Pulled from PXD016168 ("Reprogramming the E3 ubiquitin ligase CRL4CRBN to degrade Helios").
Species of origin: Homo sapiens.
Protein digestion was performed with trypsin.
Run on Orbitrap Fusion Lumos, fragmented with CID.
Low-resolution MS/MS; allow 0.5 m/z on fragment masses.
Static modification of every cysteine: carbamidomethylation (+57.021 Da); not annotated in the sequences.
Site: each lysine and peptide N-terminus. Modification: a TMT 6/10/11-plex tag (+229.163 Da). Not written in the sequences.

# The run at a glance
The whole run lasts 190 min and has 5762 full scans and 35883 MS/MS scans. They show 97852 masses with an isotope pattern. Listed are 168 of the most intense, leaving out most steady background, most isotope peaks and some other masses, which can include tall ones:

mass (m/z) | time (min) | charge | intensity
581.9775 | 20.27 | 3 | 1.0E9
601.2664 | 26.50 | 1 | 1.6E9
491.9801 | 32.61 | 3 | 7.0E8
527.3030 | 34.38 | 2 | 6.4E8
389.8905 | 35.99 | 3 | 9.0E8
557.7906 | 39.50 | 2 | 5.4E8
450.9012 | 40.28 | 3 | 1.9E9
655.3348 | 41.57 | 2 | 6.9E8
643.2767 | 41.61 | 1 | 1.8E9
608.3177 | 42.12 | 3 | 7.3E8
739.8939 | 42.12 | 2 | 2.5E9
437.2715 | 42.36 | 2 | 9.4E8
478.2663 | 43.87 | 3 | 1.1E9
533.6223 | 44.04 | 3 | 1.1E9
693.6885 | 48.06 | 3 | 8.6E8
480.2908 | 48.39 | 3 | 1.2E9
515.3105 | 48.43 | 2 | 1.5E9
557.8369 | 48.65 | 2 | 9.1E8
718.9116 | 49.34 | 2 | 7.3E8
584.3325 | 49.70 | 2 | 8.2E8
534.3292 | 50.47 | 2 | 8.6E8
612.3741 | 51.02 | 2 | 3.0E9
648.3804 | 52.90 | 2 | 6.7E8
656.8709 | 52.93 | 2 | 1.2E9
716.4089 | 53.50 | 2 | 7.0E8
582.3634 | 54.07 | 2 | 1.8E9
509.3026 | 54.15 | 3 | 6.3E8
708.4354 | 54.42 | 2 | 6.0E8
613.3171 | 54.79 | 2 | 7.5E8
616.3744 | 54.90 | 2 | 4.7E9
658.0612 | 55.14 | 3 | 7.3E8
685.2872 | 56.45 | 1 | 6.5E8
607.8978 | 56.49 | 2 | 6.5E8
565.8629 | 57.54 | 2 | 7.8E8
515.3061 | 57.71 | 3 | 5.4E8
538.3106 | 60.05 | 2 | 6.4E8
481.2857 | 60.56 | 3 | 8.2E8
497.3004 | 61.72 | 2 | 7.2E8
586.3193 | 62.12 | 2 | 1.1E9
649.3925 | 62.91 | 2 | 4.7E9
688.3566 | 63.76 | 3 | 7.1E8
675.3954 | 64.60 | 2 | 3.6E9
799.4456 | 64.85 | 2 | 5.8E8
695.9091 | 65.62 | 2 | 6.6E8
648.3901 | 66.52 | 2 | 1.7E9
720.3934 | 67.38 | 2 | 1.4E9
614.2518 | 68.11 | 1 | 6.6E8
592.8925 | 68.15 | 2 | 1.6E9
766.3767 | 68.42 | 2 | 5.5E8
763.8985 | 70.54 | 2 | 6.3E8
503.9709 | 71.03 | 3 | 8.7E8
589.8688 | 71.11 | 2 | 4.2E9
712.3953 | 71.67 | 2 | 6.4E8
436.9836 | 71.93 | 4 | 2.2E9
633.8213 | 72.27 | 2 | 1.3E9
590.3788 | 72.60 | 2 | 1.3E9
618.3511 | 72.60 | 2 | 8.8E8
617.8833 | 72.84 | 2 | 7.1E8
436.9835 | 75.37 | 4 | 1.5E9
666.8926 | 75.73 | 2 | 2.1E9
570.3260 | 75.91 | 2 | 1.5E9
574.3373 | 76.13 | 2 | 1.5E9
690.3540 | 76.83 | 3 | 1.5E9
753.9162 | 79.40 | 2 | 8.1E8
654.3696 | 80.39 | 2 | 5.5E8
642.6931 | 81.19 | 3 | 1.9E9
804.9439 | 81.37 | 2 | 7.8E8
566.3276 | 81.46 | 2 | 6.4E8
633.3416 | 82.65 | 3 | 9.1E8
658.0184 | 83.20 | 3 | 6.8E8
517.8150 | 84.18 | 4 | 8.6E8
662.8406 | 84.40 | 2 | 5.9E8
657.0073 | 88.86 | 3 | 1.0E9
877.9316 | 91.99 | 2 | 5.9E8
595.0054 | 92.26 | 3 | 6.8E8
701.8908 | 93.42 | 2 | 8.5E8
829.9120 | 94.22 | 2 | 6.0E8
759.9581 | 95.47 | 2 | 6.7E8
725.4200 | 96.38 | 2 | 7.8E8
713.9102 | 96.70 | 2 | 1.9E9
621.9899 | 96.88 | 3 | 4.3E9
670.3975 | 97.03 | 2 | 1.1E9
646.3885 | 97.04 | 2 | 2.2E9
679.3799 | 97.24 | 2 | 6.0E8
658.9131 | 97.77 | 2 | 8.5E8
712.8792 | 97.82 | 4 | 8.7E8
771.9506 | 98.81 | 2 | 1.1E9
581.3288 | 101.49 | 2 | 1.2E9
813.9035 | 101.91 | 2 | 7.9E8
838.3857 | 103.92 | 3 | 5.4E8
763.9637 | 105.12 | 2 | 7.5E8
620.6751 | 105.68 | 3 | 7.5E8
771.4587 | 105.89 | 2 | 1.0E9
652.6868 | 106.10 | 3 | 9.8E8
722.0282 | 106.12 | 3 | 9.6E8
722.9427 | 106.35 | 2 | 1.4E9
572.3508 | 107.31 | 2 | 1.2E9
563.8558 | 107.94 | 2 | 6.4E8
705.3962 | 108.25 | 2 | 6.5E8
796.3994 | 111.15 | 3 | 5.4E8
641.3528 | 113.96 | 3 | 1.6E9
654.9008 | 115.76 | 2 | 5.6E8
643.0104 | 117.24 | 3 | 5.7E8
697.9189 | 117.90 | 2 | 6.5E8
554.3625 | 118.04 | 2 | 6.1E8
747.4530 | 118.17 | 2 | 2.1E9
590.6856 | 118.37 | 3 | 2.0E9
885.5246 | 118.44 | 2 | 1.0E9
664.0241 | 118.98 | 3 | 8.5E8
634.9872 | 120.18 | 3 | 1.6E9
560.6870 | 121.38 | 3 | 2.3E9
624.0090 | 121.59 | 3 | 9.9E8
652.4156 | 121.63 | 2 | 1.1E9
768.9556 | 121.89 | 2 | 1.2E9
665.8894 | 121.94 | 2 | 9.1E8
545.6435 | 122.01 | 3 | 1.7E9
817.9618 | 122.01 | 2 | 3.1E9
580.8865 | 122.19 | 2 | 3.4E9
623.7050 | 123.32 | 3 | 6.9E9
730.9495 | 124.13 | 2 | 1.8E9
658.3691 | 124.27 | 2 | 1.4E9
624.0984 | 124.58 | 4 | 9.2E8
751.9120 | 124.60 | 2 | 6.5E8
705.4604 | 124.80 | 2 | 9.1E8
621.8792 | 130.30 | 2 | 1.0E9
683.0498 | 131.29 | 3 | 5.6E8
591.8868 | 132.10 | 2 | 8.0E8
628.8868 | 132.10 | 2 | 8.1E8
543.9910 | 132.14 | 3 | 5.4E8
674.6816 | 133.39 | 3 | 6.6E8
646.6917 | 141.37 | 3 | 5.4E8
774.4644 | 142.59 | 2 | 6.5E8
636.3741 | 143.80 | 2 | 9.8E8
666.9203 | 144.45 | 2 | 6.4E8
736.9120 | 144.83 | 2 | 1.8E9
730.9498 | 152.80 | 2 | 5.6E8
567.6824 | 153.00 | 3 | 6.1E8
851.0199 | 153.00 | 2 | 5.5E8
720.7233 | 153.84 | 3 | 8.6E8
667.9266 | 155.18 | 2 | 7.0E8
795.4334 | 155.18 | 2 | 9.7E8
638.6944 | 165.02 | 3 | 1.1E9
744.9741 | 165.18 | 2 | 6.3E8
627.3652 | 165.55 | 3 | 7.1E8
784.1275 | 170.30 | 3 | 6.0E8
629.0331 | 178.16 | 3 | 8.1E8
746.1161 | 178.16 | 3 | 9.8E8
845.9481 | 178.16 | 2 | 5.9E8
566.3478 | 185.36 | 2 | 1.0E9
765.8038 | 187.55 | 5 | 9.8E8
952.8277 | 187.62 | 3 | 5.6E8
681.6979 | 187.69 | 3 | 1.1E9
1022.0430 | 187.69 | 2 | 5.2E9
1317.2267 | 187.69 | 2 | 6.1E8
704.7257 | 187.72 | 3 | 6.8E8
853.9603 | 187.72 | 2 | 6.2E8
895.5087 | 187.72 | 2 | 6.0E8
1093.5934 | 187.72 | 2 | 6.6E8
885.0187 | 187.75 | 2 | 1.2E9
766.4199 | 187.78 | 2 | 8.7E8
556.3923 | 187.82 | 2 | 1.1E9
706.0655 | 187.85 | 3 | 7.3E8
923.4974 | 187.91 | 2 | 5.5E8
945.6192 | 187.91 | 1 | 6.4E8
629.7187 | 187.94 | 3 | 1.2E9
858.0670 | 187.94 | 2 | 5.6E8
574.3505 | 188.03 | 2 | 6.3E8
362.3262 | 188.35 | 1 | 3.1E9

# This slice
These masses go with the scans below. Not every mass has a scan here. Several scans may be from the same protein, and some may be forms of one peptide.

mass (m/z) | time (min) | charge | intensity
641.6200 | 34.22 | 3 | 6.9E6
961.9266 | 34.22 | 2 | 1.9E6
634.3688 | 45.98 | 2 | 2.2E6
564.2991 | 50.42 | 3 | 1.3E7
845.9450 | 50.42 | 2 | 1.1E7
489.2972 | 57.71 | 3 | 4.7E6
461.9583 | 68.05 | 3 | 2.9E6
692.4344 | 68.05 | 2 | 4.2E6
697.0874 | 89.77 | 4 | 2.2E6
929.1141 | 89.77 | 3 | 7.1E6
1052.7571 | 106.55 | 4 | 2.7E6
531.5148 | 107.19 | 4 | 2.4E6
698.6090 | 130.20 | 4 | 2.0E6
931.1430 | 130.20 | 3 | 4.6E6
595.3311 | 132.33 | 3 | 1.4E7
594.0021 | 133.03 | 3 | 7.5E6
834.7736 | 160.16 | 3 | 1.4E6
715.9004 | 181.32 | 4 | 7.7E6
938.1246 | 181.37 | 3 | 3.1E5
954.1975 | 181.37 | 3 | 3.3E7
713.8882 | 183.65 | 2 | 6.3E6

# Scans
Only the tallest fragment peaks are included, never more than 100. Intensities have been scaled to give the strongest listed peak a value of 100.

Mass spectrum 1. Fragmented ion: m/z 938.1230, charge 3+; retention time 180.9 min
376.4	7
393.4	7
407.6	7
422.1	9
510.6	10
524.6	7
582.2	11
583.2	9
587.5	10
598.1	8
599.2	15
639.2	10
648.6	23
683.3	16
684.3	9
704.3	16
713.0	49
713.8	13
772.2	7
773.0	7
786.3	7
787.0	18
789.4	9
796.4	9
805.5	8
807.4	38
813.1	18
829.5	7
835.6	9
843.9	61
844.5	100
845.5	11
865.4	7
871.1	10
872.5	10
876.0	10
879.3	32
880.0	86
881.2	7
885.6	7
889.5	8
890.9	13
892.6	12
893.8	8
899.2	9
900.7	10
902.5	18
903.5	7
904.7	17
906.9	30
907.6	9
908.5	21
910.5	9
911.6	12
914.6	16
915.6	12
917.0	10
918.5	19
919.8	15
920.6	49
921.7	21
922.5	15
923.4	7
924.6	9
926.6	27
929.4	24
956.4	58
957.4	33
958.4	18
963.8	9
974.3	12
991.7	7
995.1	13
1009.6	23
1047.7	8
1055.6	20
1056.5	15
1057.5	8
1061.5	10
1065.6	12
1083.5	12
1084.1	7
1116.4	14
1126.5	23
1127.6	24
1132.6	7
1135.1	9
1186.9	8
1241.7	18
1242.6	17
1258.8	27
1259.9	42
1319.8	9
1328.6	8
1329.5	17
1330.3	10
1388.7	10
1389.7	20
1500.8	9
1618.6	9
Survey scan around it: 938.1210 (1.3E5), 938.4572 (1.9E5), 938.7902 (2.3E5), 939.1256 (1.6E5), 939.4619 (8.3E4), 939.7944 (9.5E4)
Explained peaks:
b3^2	407.6
y3	422.1
b5^2	524.6
y4	582.2
b1	587.5
b6^2	598.1
b7^2	648.6
y5	683.3
y5 13C	684.3
b8^2	713.0
b9^2	786.3
y6	796.4
b10^2	843.9
b11^2	879.3
b4	900.7
b12^2	929.4
y7	956.4
y7 13C	957.4
b5	1047.7
y8	1055.6
y8 13C	1056.5
b15^2	1116.4
y9	1126.5
y10	1241.7
y10 13C	1242.6
b18^2	1319.8
y11	1388.7
y13	1618.6
Candidate: KPESFFTQ[Deamidated]FDAVCLTCCSR
ID confidence: 95%
Other candidates: none
Protein: SUMO-activating enzyme subunit 1 (SAE1, Q9UBE0)

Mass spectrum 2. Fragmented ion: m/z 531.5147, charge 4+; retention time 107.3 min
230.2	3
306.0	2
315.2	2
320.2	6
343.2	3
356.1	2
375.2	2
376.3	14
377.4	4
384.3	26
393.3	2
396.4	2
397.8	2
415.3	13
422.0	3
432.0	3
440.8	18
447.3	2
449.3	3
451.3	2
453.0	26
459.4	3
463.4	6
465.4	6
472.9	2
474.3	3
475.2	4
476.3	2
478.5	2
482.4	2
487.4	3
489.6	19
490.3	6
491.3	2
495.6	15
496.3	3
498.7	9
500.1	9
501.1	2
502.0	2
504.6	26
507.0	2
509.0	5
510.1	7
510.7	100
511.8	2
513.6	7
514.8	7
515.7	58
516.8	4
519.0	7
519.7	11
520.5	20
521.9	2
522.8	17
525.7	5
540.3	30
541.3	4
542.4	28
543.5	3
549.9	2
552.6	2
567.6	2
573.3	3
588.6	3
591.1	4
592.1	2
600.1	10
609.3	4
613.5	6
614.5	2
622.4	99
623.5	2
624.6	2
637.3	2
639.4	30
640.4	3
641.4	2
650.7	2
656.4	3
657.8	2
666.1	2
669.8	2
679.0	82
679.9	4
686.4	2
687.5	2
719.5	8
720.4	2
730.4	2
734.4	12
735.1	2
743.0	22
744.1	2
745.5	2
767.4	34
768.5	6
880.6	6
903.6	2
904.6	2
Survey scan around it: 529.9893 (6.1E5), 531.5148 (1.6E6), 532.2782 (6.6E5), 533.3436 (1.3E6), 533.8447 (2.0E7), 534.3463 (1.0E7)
Explained peaks:
b4^2	384.3
b1	393.3
y10^3	415.3
b5^2	440.8
y11^3	453.0
y12^3	495.6
y8^2	498.7
b2	540.3
b2 13C	541.3
y9^2	542.4
b8^2	600.1
y10^2	622.4
b3	639.4
b3 13C	640.4
y11^2	679.0
y12^2	743.0
b4	767.4
b4 13C	768.5
b5	880.6
Candidate: YFVQLCSALEHM[Oxidation]HSR
ID confidence: 99%
Other candidates: none
Protein: Serine/threonine-protein kinase Nek7 (NEK7, Q8TDX7)

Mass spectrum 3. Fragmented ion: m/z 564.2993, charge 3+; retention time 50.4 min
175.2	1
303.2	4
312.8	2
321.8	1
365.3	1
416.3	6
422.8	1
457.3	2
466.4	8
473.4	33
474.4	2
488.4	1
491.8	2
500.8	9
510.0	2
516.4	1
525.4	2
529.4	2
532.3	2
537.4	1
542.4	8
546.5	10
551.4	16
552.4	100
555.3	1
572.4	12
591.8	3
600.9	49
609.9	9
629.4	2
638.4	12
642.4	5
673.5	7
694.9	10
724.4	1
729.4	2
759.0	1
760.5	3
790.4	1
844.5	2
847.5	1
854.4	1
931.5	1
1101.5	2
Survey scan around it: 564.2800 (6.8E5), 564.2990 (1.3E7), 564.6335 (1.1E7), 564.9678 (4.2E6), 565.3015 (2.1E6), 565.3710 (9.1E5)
Explained peaks:
y2	303.2
y3	416.3
b7^2	466.4
y4	473.4
y4 13C	474.4
b8-18^2	500.8
b9-18^2	551.4
y5	572.4
b10-18^2	600.9
b10^2	609.9
b11^2	638.4
b4	642.4
y6	673.5
b12^2	694.9
y7	760.5
b6	844.5
y8	847.5
b7	931.5
Candidate: DPSLSDSSTVGLQR
ID confidence: 99%
Other candidates: none
Protein: Protein regulator of cytokinesis 1 (PRC1, O43663)

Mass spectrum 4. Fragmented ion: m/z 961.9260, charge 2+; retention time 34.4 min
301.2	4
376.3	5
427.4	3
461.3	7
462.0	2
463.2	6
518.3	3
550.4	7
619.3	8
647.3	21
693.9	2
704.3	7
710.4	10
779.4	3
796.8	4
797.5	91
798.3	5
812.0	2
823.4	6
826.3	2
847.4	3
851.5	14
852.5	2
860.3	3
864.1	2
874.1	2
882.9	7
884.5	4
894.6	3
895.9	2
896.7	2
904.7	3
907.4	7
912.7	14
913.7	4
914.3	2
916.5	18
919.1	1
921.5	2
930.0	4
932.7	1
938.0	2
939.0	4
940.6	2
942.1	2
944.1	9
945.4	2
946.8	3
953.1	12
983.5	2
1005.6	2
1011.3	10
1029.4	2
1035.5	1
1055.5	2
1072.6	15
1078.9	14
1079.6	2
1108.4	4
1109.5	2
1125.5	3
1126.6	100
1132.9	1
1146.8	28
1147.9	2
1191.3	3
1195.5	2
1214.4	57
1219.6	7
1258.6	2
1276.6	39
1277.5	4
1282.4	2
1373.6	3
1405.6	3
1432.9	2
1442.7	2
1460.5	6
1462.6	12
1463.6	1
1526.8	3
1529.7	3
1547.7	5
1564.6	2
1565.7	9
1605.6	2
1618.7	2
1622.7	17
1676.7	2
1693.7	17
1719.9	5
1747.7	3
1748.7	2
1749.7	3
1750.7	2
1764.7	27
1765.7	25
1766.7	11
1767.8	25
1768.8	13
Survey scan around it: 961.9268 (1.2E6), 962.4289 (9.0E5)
Explained peaks:
b1	301.2
y1	376.3
b2	461.3
y2	463.2
b3	518.3
y3	550.4
a4	619.3
b4	647.3
b5	704.3
y4	710.4
y5-18	779.4
y5	797.5
y5 13C	798.3
a6	823.4
b6	851.5
b6 13C	852.5
y6	912.7
y6 13C	913.7
precursor-18^2	953.1
a7	983.5
y7	1072.6
b8-18	1108.4
b8-18 13C	1109.5
b8	1126.6
b9-18	1195.5
y8	1219.6
y9-18	1258.6
y9	1276.6
y9 13C	1277.5
b10	1373.6
y10	1405.6
b11	1460.5
y11	1462.6
y11 13C	1463.6
b12-18	1529.7
b12	1547.7
y12-17	1605.6
y12	1622.7
Candidate: ACGEGFCDSCSSK
ID confidence: 99%
Other candidates: none
Protein: Zinc finger FYVE domain-containing protein 1 (ZFYVE1, Q9HBF4)

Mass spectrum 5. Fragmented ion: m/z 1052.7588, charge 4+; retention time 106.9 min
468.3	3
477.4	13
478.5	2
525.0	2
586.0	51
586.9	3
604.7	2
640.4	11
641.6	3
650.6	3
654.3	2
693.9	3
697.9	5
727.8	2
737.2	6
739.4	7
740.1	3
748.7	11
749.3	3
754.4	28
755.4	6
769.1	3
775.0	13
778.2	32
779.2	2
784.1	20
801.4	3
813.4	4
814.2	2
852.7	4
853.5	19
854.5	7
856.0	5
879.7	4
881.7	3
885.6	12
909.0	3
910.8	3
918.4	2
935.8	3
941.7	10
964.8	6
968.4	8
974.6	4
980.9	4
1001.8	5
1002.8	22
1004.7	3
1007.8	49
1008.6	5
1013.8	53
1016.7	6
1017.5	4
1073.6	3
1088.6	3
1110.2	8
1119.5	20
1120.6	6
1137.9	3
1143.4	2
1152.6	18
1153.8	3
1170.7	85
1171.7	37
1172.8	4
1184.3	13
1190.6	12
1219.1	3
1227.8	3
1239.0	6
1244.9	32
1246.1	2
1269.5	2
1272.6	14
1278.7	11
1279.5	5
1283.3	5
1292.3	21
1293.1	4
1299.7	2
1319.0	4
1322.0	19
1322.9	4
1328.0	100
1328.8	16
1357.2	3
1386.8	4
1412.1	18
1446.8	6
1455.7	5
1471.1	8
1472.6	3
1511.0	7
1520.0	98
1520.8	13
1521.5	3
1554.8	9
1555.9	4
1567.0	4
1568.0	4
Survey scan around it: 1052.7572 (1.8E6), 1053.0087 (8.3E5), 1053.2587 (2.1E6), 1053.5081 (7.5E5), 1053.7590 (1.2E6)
Explained peaks:
y2	477.4
y2 13C	478.5
y8^2	586.0
y3	640.4
y3 13C	641.6
b4	654.3
b12^2	748.7
y4	754.4
y4 13C	755.4
y12^2	778.2
b13^2	784.1
y5	853.5
y5 13C	854.5
b23^3	885.6
b25^3	941.7
b16^2 or y26-98^3	968.4
b17-98^2	1002.8
b27^3	1013.8
y6	1016.7
y6 13C	1017.5
y7	1073.6
y19-98^2	1088.6
b30^3	1119.5
y8-18 or b31^3	1152.6
y8	1170.7
y8 13C	1171.7
b20^2	1184.3
b9-18 or b32^3	1190.6
b33^3	1244.9
b23-98^2 or b34^3	1278.7
b22^2	1292.3
y9	1299.7
y22^2	1322.0
b23^2	1328.0
y23^2	1357.2
y10	1386.8
b25^2	1412.1
b27^2	1520.0
y12	1554.8
y12 13C	1555.9
Candidate: AHSEPLALCGETAPRDS[Phospho]PPASEAPASEPGYVNYTK
ID confidence: 80%
Other candidates: AHSEPLALCGETAPRDSPPAS[Phospho]EAPASEPGYVNYTK, 5%; other, 15%
Positional isomers that this scan does not fully resolve.
Protein: DDB1- and CUL4-associated factor 15 (DCAF15, Q66K64)

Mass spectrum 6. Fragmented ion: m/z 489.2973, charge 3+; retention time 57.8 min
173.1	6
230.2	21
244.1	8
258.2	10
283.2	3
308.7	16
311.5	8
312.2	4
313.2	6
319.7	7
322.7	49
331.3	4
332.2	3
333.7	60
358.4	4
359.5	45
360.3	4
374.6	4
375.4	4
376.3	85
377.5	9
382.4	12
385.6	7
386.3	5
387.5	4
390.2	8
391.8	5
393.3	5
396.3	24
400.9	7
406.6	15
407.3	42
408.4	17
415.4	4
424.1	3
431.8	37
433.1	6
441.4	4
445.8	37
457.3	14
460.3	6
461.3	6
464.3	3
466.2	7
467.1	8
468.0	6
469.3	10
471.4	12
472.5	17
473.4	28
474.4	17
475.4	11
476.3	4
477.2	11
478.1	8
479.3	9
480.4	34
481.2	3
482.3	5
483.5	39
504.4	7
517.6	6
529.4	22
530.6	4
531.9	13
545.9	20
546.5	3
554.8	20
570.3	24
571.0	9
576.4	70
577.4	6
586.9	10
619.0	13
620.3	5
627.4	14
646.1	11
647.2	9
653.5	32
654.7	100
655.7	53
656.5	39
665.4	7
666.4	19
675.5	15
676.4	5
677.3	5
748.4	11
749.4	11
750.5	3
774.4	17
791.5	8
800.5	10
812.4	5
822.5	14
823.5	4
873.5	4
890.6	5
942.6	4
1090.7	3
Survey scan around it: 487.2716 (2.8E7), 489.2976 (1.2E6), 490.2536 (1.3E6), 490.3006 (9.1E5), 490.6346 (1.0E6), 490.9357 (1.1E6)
Explained peaks:
b2^2	258.2
b3^2	322.7
y1	376.3
y1 13C	377.5
b1	386.3
b4^2	396.3
b5^2	445.8
y2-18	471.4
b6-18^2	480.4
precursor-18^3	483.5
y7-18^2	531.9
b7^2	545.9
y3	576.4
y3 13C	577.4
b3-17	627.4
y4	675.5
y4 13C	676.4
b4	791.5
y5	822.5
y5 13C	823.5
b5	890.6
b7	1090.7
Candidate: REEFVSIK
ID confidence: 99%
Other candidates: none
Protein: Protein regulator of cytokinesis 1 (PRC1, O43663)

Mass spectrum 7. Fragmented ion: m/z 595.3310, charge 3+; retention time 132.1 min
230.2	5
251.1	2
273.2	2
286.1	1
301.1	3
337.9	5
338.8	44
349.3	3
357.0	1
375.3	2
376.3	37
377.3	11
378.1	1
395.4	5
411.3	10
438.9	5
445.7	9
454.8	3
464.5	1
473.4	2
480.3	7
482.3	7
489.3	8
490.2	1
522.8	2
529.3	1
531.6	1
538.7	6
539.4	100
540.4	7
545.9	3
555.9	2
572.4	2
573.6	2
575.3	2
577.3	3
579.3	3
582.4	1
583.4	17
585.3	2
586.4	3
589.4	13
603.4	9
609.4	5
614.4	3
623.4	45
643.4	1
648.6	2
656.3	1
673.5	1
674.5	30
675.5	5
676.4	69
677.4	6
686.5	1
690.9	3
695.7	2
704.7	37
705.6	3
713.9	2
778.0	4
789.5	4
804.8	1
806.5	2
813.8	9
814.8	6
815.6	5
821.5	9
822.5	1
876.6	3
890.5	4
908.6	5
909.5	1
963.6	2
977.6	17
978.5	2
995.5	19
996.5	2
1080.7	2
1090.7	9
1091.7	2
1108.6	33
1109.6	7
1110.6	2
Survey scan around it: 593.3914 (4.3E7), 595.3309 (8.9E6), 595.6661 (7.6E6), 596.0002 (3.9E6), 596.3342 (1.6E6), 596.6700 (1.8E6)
Explained peaks:
y3^2	338.8
a1	349.3
y1	376.3
b5^2	411.3
y5^2	438.9
b6-18^2	445.7
b6^2	454.8
y6^2	482.3
b7-18^2	489.3
y2	539.4
y2 13C	540.4
precursor-18^3	589.4
b3	603.4
b9^2	623.4
b4	674.5
b4 13C	675.5
y3	676.4
y3 13C	677.4
y10^2	704.7
y4	789.5
b5	821.5
b5 13C	822.5
y5	876.6
b6-18	890.5
b6	908.6
b6 13C	909.5
y6	963.6
b7-18	977.6
b7-18 13C	978.5
b7	995.5
b7 13C	996.5
b8-18	1090.7
b8-18 13C	1091.7
b8	1108.6
b8 13C	1109.6
Candidate: FPEAFSSIHYK
ID confidence: 99%
Other candidates: none
Protein: Zinc finger FYVE domain-containing protein 1 (ZFYVE1, Q9HBF4)

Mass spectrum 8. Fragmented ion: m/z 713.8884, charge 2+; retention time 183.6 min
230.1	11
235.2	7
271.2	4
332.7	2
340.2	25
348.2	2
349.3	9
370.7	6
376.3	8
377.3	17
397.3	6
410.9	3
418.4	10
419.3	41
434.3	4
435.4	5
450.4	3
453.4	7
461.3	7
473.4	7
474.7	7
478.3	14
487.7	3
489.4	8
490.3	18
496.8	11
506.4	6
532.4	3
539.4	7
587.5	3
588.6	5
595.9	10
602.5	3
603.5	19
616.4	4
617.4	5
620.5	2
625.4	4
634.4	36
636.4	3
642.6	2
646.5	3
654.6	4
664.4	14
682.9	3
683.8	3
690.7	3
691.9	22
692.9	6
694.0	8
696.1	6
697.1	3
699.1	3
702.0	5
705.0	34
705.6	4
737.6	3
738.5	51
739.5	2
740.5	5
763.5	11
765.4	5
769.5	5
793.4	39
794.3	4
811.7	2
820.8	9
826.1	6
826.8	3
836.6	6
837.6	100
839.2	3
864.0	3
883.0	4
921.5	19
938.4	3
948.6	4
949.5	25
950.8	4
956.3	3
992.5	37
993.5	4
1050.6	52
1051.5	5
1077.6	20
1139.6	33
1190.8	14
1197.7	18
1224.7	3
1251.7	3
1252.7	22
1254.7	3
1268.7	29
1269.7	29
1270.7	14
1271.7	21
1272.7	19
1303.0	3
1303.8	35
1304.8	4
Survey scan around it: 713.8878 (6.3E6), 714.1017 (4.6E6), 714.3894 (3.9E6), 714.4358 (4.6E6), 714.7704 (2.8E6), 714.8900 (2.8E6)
Explained peaks:
y2-17	271.2
a1	349.3
b1	377.3
y3	435.4
a2	450.4
b2	478.3
y4-17	489.4
y4	506.4
y5-18	616.4
y5-17	617.4
y5	634.4
a3	636.4
b3	664.4
precursor-18^2	705.0
y6	763.5
a4	765.4
b4	793.4
b4 13C	794.3
b5	921.5
y7	949.5
b6	992.5
b6 13C	993.5
y8	1050.6
y8 13C	1051.5
b7	1139.6
a8	1224.7
b8	1252.7
Candidate: FTWEQAFLR
ID confidence: 99%
Other candidates: none
Protein: SWI/SNF-related matrix-associated actin-dependent regulator of chromatin subfamily A-like protein 1 (SMARCAL1, Q9NZC9)

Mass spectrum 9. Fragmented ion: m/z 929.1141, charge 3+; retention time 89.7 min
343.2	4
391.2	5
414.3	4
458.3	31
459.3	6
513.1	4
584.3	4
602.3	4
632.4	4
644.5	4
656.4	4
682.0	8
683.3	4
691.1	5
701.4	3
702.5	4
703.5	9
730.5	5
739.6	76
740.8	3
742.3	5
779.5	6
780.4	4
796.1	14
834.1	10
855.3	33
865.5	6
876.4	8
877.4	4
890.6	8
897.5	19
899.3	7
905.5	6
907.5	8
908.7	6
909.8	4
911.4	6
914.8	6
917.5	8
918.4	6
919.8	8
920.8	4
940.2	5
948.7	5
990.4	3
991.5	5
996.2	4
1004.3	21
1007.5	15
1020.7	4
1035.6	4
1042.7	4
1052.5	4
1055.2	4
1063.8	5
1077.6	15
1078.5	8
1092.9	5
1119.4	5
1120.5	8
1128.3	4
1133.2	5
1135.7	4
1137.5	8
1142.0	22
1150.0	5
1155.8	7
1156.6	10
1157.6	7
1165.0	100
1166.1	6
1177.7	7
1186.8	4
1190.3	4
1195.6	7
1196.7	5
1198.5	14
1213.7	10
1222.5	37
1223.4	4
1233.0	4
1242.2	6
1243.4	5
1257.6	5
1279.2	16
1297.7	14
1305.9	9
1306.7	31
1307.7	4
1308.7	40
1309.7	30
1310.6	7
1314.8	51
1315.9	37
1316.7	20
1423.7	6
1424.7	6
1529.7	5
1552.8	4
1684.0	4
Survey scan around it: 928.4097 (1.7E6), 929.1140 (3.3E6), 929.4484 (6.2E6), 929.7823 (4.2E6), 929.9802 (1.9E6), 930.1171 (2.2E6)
Explained peaks:
b1	343.2
y3	391.2
b2	458.3
b2 13C	459.3
b4	602.3
y5	632.4
b11^2	682.0
b5	703.5
b12^2	739.6
y6	779.5
b13^2	796.1
y13^2	855.3
b14^2	876.4
y7-17	890.6
y7	907.5
y14^2	919.8
b15^2	940.2
b8	948.7
b16^2	1004.3
y8	1035.6
b9 or b17^2	1077.6
y9	1195.6
y9 13C	1196.7
b19^2	1198.5
y21^2	1222.5
b21^2	1305.9
y10	1308.7
y10 13C	1309.7
y11	1423.7
y11 13C	1424.7
y12	1552.8
Candidate: IDGSTSSAEREDLCQQFQLSER
ID confidence: 99%
Other candidates: none
Protein: SWI/SNF-related matrix-associated actin-dependent regulator of chromatin subfamily A-like protein 1 (SMARCAL1, Q9NZC9)

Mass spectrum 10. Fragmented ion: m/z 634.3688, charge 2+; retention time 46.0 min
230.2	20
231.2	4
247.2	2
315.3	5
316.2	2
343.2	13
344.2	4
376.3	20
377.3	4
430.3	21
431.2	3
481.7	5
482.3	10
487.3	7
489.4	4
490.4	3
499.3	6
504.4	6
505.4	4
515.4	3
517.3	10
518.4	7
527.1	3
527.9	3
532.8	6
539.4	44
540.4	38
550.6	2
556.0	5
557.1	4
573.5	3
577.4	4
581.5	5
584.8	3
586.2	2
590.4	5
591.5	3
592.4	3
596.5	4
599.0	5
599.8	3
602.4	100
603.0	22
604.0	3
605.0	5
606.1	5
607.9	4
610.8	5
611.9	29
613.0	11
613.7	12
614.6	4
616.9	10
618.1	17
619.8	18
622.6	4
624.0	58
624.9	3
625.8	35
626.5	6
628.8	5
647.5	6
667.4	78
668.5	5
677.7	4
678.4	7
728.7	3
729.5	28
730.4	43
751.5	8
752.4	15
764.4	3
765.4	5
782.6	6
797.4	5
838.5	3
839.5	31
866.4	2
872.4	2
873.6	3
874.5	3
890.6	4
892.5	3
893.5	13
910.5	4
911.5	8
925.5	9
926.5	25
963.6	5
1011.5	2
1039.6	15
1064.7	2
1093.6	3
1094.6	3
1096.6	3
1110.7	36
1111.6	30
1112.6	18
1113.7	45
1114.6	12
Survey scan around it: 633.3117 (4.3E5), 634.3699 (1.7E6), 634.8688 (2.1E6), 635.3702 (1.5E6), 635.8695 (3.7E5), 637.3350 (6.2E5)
Explained peaks:
a1	315.3
b1	343.2
y1	376.3
y1 13C	377.3
b2	430.3
b2 13C	431.2
a3	489.4
b3-18	499.3
b3	517.3
y2	539.4
precursor-18^2	625.8
b5	729.5
y4	751.5
y5	838.5
b6-18	874.5
b6	892.5
y6	925.5
Candidate: ISSPDYK
ID confidence: 90%
Other candidates: none
Protein: 6-phosphofructo-2-kinase/fructose-2,6-bisphosphatase 3 (PFKFB3, Q16875)

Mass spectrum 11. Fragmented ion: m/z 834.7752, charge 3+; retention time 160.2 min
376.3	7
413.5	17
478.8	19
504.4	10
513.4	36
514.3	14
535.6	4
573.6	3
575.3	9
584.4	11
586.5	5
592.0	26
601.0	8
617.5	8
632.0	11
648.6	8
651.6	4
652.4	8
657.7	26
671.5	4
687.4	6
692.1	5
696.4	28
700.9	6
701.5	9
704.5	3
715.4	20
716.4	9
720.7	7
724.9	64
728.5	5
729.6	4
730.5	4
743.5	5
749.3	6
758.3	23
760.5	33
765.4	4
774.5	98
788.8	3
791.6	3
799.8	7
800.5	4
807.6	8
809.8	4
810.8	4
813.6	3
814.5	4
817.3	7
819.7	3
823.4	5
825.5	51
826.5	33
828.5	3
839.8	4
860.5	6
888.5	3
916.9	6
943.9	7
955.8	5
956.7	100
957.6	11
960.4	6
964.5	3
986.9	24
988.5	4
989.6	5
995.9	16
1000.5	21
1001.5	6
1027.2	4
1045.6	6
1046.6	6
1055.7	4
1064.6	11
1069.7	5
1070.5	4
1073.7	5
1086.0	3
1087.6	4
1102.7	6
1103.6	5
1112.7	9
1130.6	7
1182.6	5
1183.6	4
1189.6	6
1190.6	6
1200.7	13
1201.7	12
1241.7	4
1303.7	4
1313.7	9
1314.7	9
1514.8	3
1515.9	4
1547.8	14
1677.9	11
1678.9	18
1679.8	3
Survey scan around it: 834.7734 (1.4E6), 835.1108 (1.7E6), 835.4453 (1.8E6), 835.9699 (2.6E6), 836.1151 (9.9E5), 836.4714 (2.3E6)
Explained peaks:
y8^2	413.5
y4	513.4
y4 13C	514.3
y5	584.4
b9^2	601.0
y6	671.5
a4	687.4
b4	715.4
b4 13C	716.4
y7	728.5
b13^2	758.3
a5	800.5
y8	825.5
y8 13C	826.5
b5	828.5
y9	988.5
b18^2	995.9
b7	1000.5
b7 13C	1001.5
y10	1045.6
b8-18	1069.7
b8	1087.6
y11	1102.7
b9-18	1182.6
y12	1189.6
y12 13C	1190.6
b9	1200.7
b9 13C	1201.7
b10	1313.7
b10 13C	1314.7
b13	1514.8
b13 13C	1515.9
b14	1677.9
Candidate: ENLELN[Deamidated]GSILSGGYPGSAPLQR
ID confidence: 98%
Other candidates: none
Protein: Protein regulator of cytokinesis 1 (PRC1, O43663)

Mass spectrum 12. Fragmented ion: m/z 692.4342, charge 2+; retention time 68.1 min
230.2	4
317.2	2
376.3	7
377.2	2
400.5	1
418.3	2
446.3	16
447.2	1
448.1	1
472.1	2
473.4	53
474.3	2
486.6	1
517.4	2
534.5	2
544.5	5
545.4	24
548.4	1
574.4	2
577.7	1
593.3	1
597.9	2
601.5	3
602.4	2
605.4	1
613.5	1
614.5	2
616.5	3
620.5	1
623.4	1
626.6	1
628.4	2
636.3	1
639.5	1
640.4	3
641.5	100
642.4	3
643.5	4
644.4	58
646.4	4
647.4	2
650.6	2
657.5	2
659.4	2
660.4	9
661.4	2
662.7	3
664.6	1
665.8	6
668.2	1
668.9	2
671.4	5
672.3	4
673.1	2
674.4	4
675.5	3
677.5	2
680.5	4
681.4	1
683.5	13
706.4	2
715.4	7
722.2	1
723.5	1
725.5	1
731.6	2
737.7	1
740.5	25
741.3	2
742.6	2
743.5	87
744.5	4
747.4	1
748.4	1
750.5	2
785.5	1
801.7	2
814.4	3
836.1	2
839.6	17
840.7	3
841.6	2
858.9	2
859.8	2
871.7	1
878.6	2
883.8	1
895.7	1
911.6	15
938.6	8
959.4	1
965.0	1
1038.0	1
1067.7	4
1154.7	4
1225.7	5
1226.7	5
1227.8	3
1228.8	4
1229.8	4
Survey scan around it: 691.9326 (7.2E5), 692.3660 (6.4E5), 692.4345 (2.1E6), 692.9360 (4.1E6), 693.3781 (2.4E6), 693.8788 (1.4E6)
Explained peaks:
b1	317.2
y1	376.3
y1 13C	377.2
a2	418.3
b2	446.3
b2 13C	447.2
y2	473.4
y2 13C	474.3
a3	517.4
y8^2	534.5
y3	544.5
b3	545.4
a4	616.5
y4	641.5
y4 13C	642.4
b4	644.4
precursor-18^2	683.5
y5	740.5
b5	743.5
b5 13C	744.5
y6	839.6
y6 13C	840.7
b7	911.6
y7	938.6
y8	1067.7
Candidate: SEVVVPAPK
ID confidence: 99%
Other candidates: none
Protein: Zinc finger CCHC domain-containing protein 2 (ZCCHC2, Q9C0B9)

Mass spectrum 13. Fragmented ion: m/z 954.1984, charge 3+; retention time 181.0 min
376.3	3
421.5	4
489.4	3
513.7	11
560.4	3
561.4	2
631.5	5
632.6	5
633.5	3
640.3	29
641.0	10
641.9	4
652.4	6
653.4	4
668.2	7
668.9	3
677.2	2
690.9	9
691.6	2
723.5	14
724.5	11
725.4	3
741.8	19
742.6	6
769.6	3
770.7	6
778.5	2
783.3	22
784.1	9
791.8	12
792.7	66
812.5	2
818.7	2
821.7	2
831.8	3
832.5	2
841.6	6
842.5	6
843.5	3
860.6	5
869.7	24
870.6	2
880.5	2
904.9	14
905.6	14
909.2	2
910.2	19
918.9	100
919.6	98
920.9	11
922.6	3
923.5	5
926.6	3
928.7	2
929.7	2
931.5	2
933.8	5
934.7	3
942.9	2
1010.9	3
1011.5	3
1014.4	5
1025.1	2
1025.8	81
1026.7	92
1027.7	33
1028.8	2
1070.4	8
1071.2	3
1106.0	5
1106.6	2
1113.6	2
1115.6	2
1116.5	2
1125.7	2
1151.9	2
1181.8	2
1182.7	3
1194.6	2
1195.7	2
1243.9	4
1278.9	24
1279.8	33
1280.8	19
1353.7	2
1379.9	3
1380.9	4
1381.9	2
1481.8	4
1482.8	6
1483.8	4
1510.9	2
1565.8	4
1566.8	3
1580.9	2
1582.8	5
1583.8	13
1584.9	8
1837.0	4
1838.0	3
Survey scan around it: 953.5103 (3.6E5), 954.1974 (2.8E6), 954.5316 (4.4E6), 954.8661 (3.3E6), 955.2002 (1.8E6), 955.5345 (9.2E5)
Explained peaks:
y1	376.3
y2	489.4
y8^2	513.7
y3	560.4
y3 13C	561.4
y4	631.5
y11^2	640.3
b3	652.4
y12^2	690.9
b4	723.5
b12^2	741.8
b13-18^2	783.3
b13^2	791.8
y6	841.6
b16^2	918.9
y7	928.7
b18^2	1010.9
y8	1025.8
b20^2	1115.6
y10	1181.8
b9	1194.6
y11	1278.9
y12	1379.9
b12	1481.8
b13	1582.8
Candidate: HWVAPGGPYSAETPGVPSPIAALK
ID confidence: 99%
Other candidates: none
Protein: Interferon regulatory factor 2-binding protein 1 (IRF2BP1, Q8IU81)

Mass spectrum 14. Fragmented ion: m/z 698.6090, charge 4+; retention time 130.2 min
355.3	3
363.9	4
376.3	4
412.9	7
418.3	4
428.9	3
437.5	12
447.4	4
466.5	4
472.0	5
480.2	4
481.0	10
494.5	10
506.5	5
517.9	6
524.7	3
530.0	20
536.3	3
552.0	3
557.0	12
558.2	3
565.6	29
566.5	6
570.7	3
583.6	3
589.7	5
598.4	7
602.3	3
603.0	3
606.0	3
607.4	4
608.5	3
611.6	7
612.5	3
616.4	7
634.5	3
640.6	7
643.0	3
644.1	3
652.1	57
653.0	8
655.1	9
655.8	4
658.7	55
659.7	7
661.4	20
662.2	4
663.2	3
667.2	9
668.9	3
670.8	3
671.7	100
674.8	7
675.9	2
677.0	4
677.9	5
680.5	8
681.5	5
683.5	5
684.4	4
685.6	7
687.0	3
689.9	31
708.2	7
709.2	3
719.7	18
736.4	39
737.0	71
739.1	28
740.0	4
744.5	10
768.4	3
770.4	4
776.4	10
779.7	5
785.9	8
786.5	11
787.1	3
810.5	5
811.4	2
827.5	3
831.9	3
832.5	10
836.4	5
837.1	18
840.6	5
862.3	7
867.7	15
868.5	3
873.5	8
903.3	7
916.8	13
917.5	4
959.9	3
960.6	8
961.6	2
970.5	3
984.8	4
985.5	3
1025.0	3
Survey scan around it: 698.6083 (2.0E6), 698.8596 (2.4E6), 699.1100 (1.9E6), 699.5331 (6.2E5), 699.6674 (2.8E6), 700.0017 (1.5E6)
Explained peaks:
y1	376.3
b2	418.3
b6^2	437.5
y6^2	494.5
y7^2	530.0
y8^2	565.6
b4	616.4
b10-18^2	652.1
y9^2	658.7
y11^2	736.4
b12^2	739.1
b5	744.5
y12^2	785.9
b14^2	867.7
b6	873.5
y14^2	916.8
Candidate: TSPTQESCTVGVWAAYDPVHK
ID confidence: 99%
Other candidates: none
Protein: Zinc finger FYVE domain-containing protein 1 (ZFYVE1, Q9HBF4)

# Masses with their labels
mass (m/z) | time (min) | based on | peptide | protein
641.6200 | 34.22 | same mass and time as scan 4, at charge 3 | ACGEGFCDSCSSK | ZFYVE1
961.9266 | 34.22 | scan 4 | ACGEGFCDSCSSK | ZFYVE1
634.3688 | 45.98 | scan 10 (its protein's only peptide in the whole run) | ISSPDYK | PFKFB3 (rests on one peptide)
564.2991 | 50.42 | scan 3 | DPSLSDSSTVGLQR | PRC1
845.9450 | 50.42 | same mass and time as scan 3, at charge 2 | DPSLSDSSTVGLQR | PRC1
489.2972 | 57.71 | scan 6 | REEFVSIK | PRC1
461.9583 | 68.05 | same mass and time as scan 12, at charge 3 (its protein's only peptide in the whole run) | SEVVVPAPK | ZCCHC2 (rests on one peptide)
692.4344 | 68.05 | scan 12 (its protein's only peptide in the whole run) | SEVVVPAPK | ZCCHC2 (rests on one peptide)
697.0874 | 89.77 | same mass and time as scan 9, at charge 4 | IDGSTSSAEREDLCQQFQLSER | SMARCAL1
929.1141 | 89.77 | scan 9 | IDGSTSSAEREDLCQQFQLSER | SMARCAL1
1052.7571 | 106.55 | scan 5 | AHSEPLALCGETAPRDS[Phospho]PPASEAPASEPGYVNYTK (site uncertain) | DCAF15
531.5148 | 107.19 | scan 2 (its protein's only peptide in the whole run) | YFVQLCSALEHM[Oxidation]HSR | NEK7 (rests on one peptide)
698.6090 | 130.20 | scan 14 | TSPTQESCTVGVWAAYDPVHK | ZFYVE1
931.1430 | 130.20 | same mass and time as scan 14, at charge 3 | TSPTQESCTVGVWAAYDPVHK | ZFYVE1
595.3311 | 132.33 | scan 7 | FPEAFSSIHYK | ZFYVE1
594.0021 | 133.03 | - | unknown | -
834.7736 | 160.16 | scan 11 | ENLELN[Deamidated]GSILSGGYPGSAPLQR | PRC1
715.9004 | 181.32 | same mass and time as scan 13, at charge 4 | HWVAPGGPYSAETPGVPSPIAALK | IRF2BP1
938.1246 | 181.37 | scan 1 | KPESFFTQ[Deamidated]FDAVCLTCCSR | SAE1
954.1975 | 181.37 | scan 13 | HWVAPGGPYSAETPGVPSPIAALK | IRF2BP1
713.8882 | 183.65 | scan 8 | FTWEQAFLR | SMARCAL1

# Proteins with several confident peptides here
- Scans 3, 6 and 11: 3 peptides of Protein regulator of cytokinesis 1 (PRC1, O43663). These scans cover residues 171-178, 547-568 and 585-598 of its 620 residues.
- Scans 4, 7 and 14: 3 peptides of Zinc finger FYVE domain-containing protein 1 (ZFYVE1, Q9HBF4). These scans cover residues 210-230, 350-360 and 622-634 of its 777 residues.
- Scans 8 and 9: 2 peptides of SWI/SNF-related matrix-associated actin-dependent regulator of chromatin subfamily A-like protein 1 (SMARCAL1, Q9NZC9). These scans cover residues 491-499 and 755-776 of its 954 residues.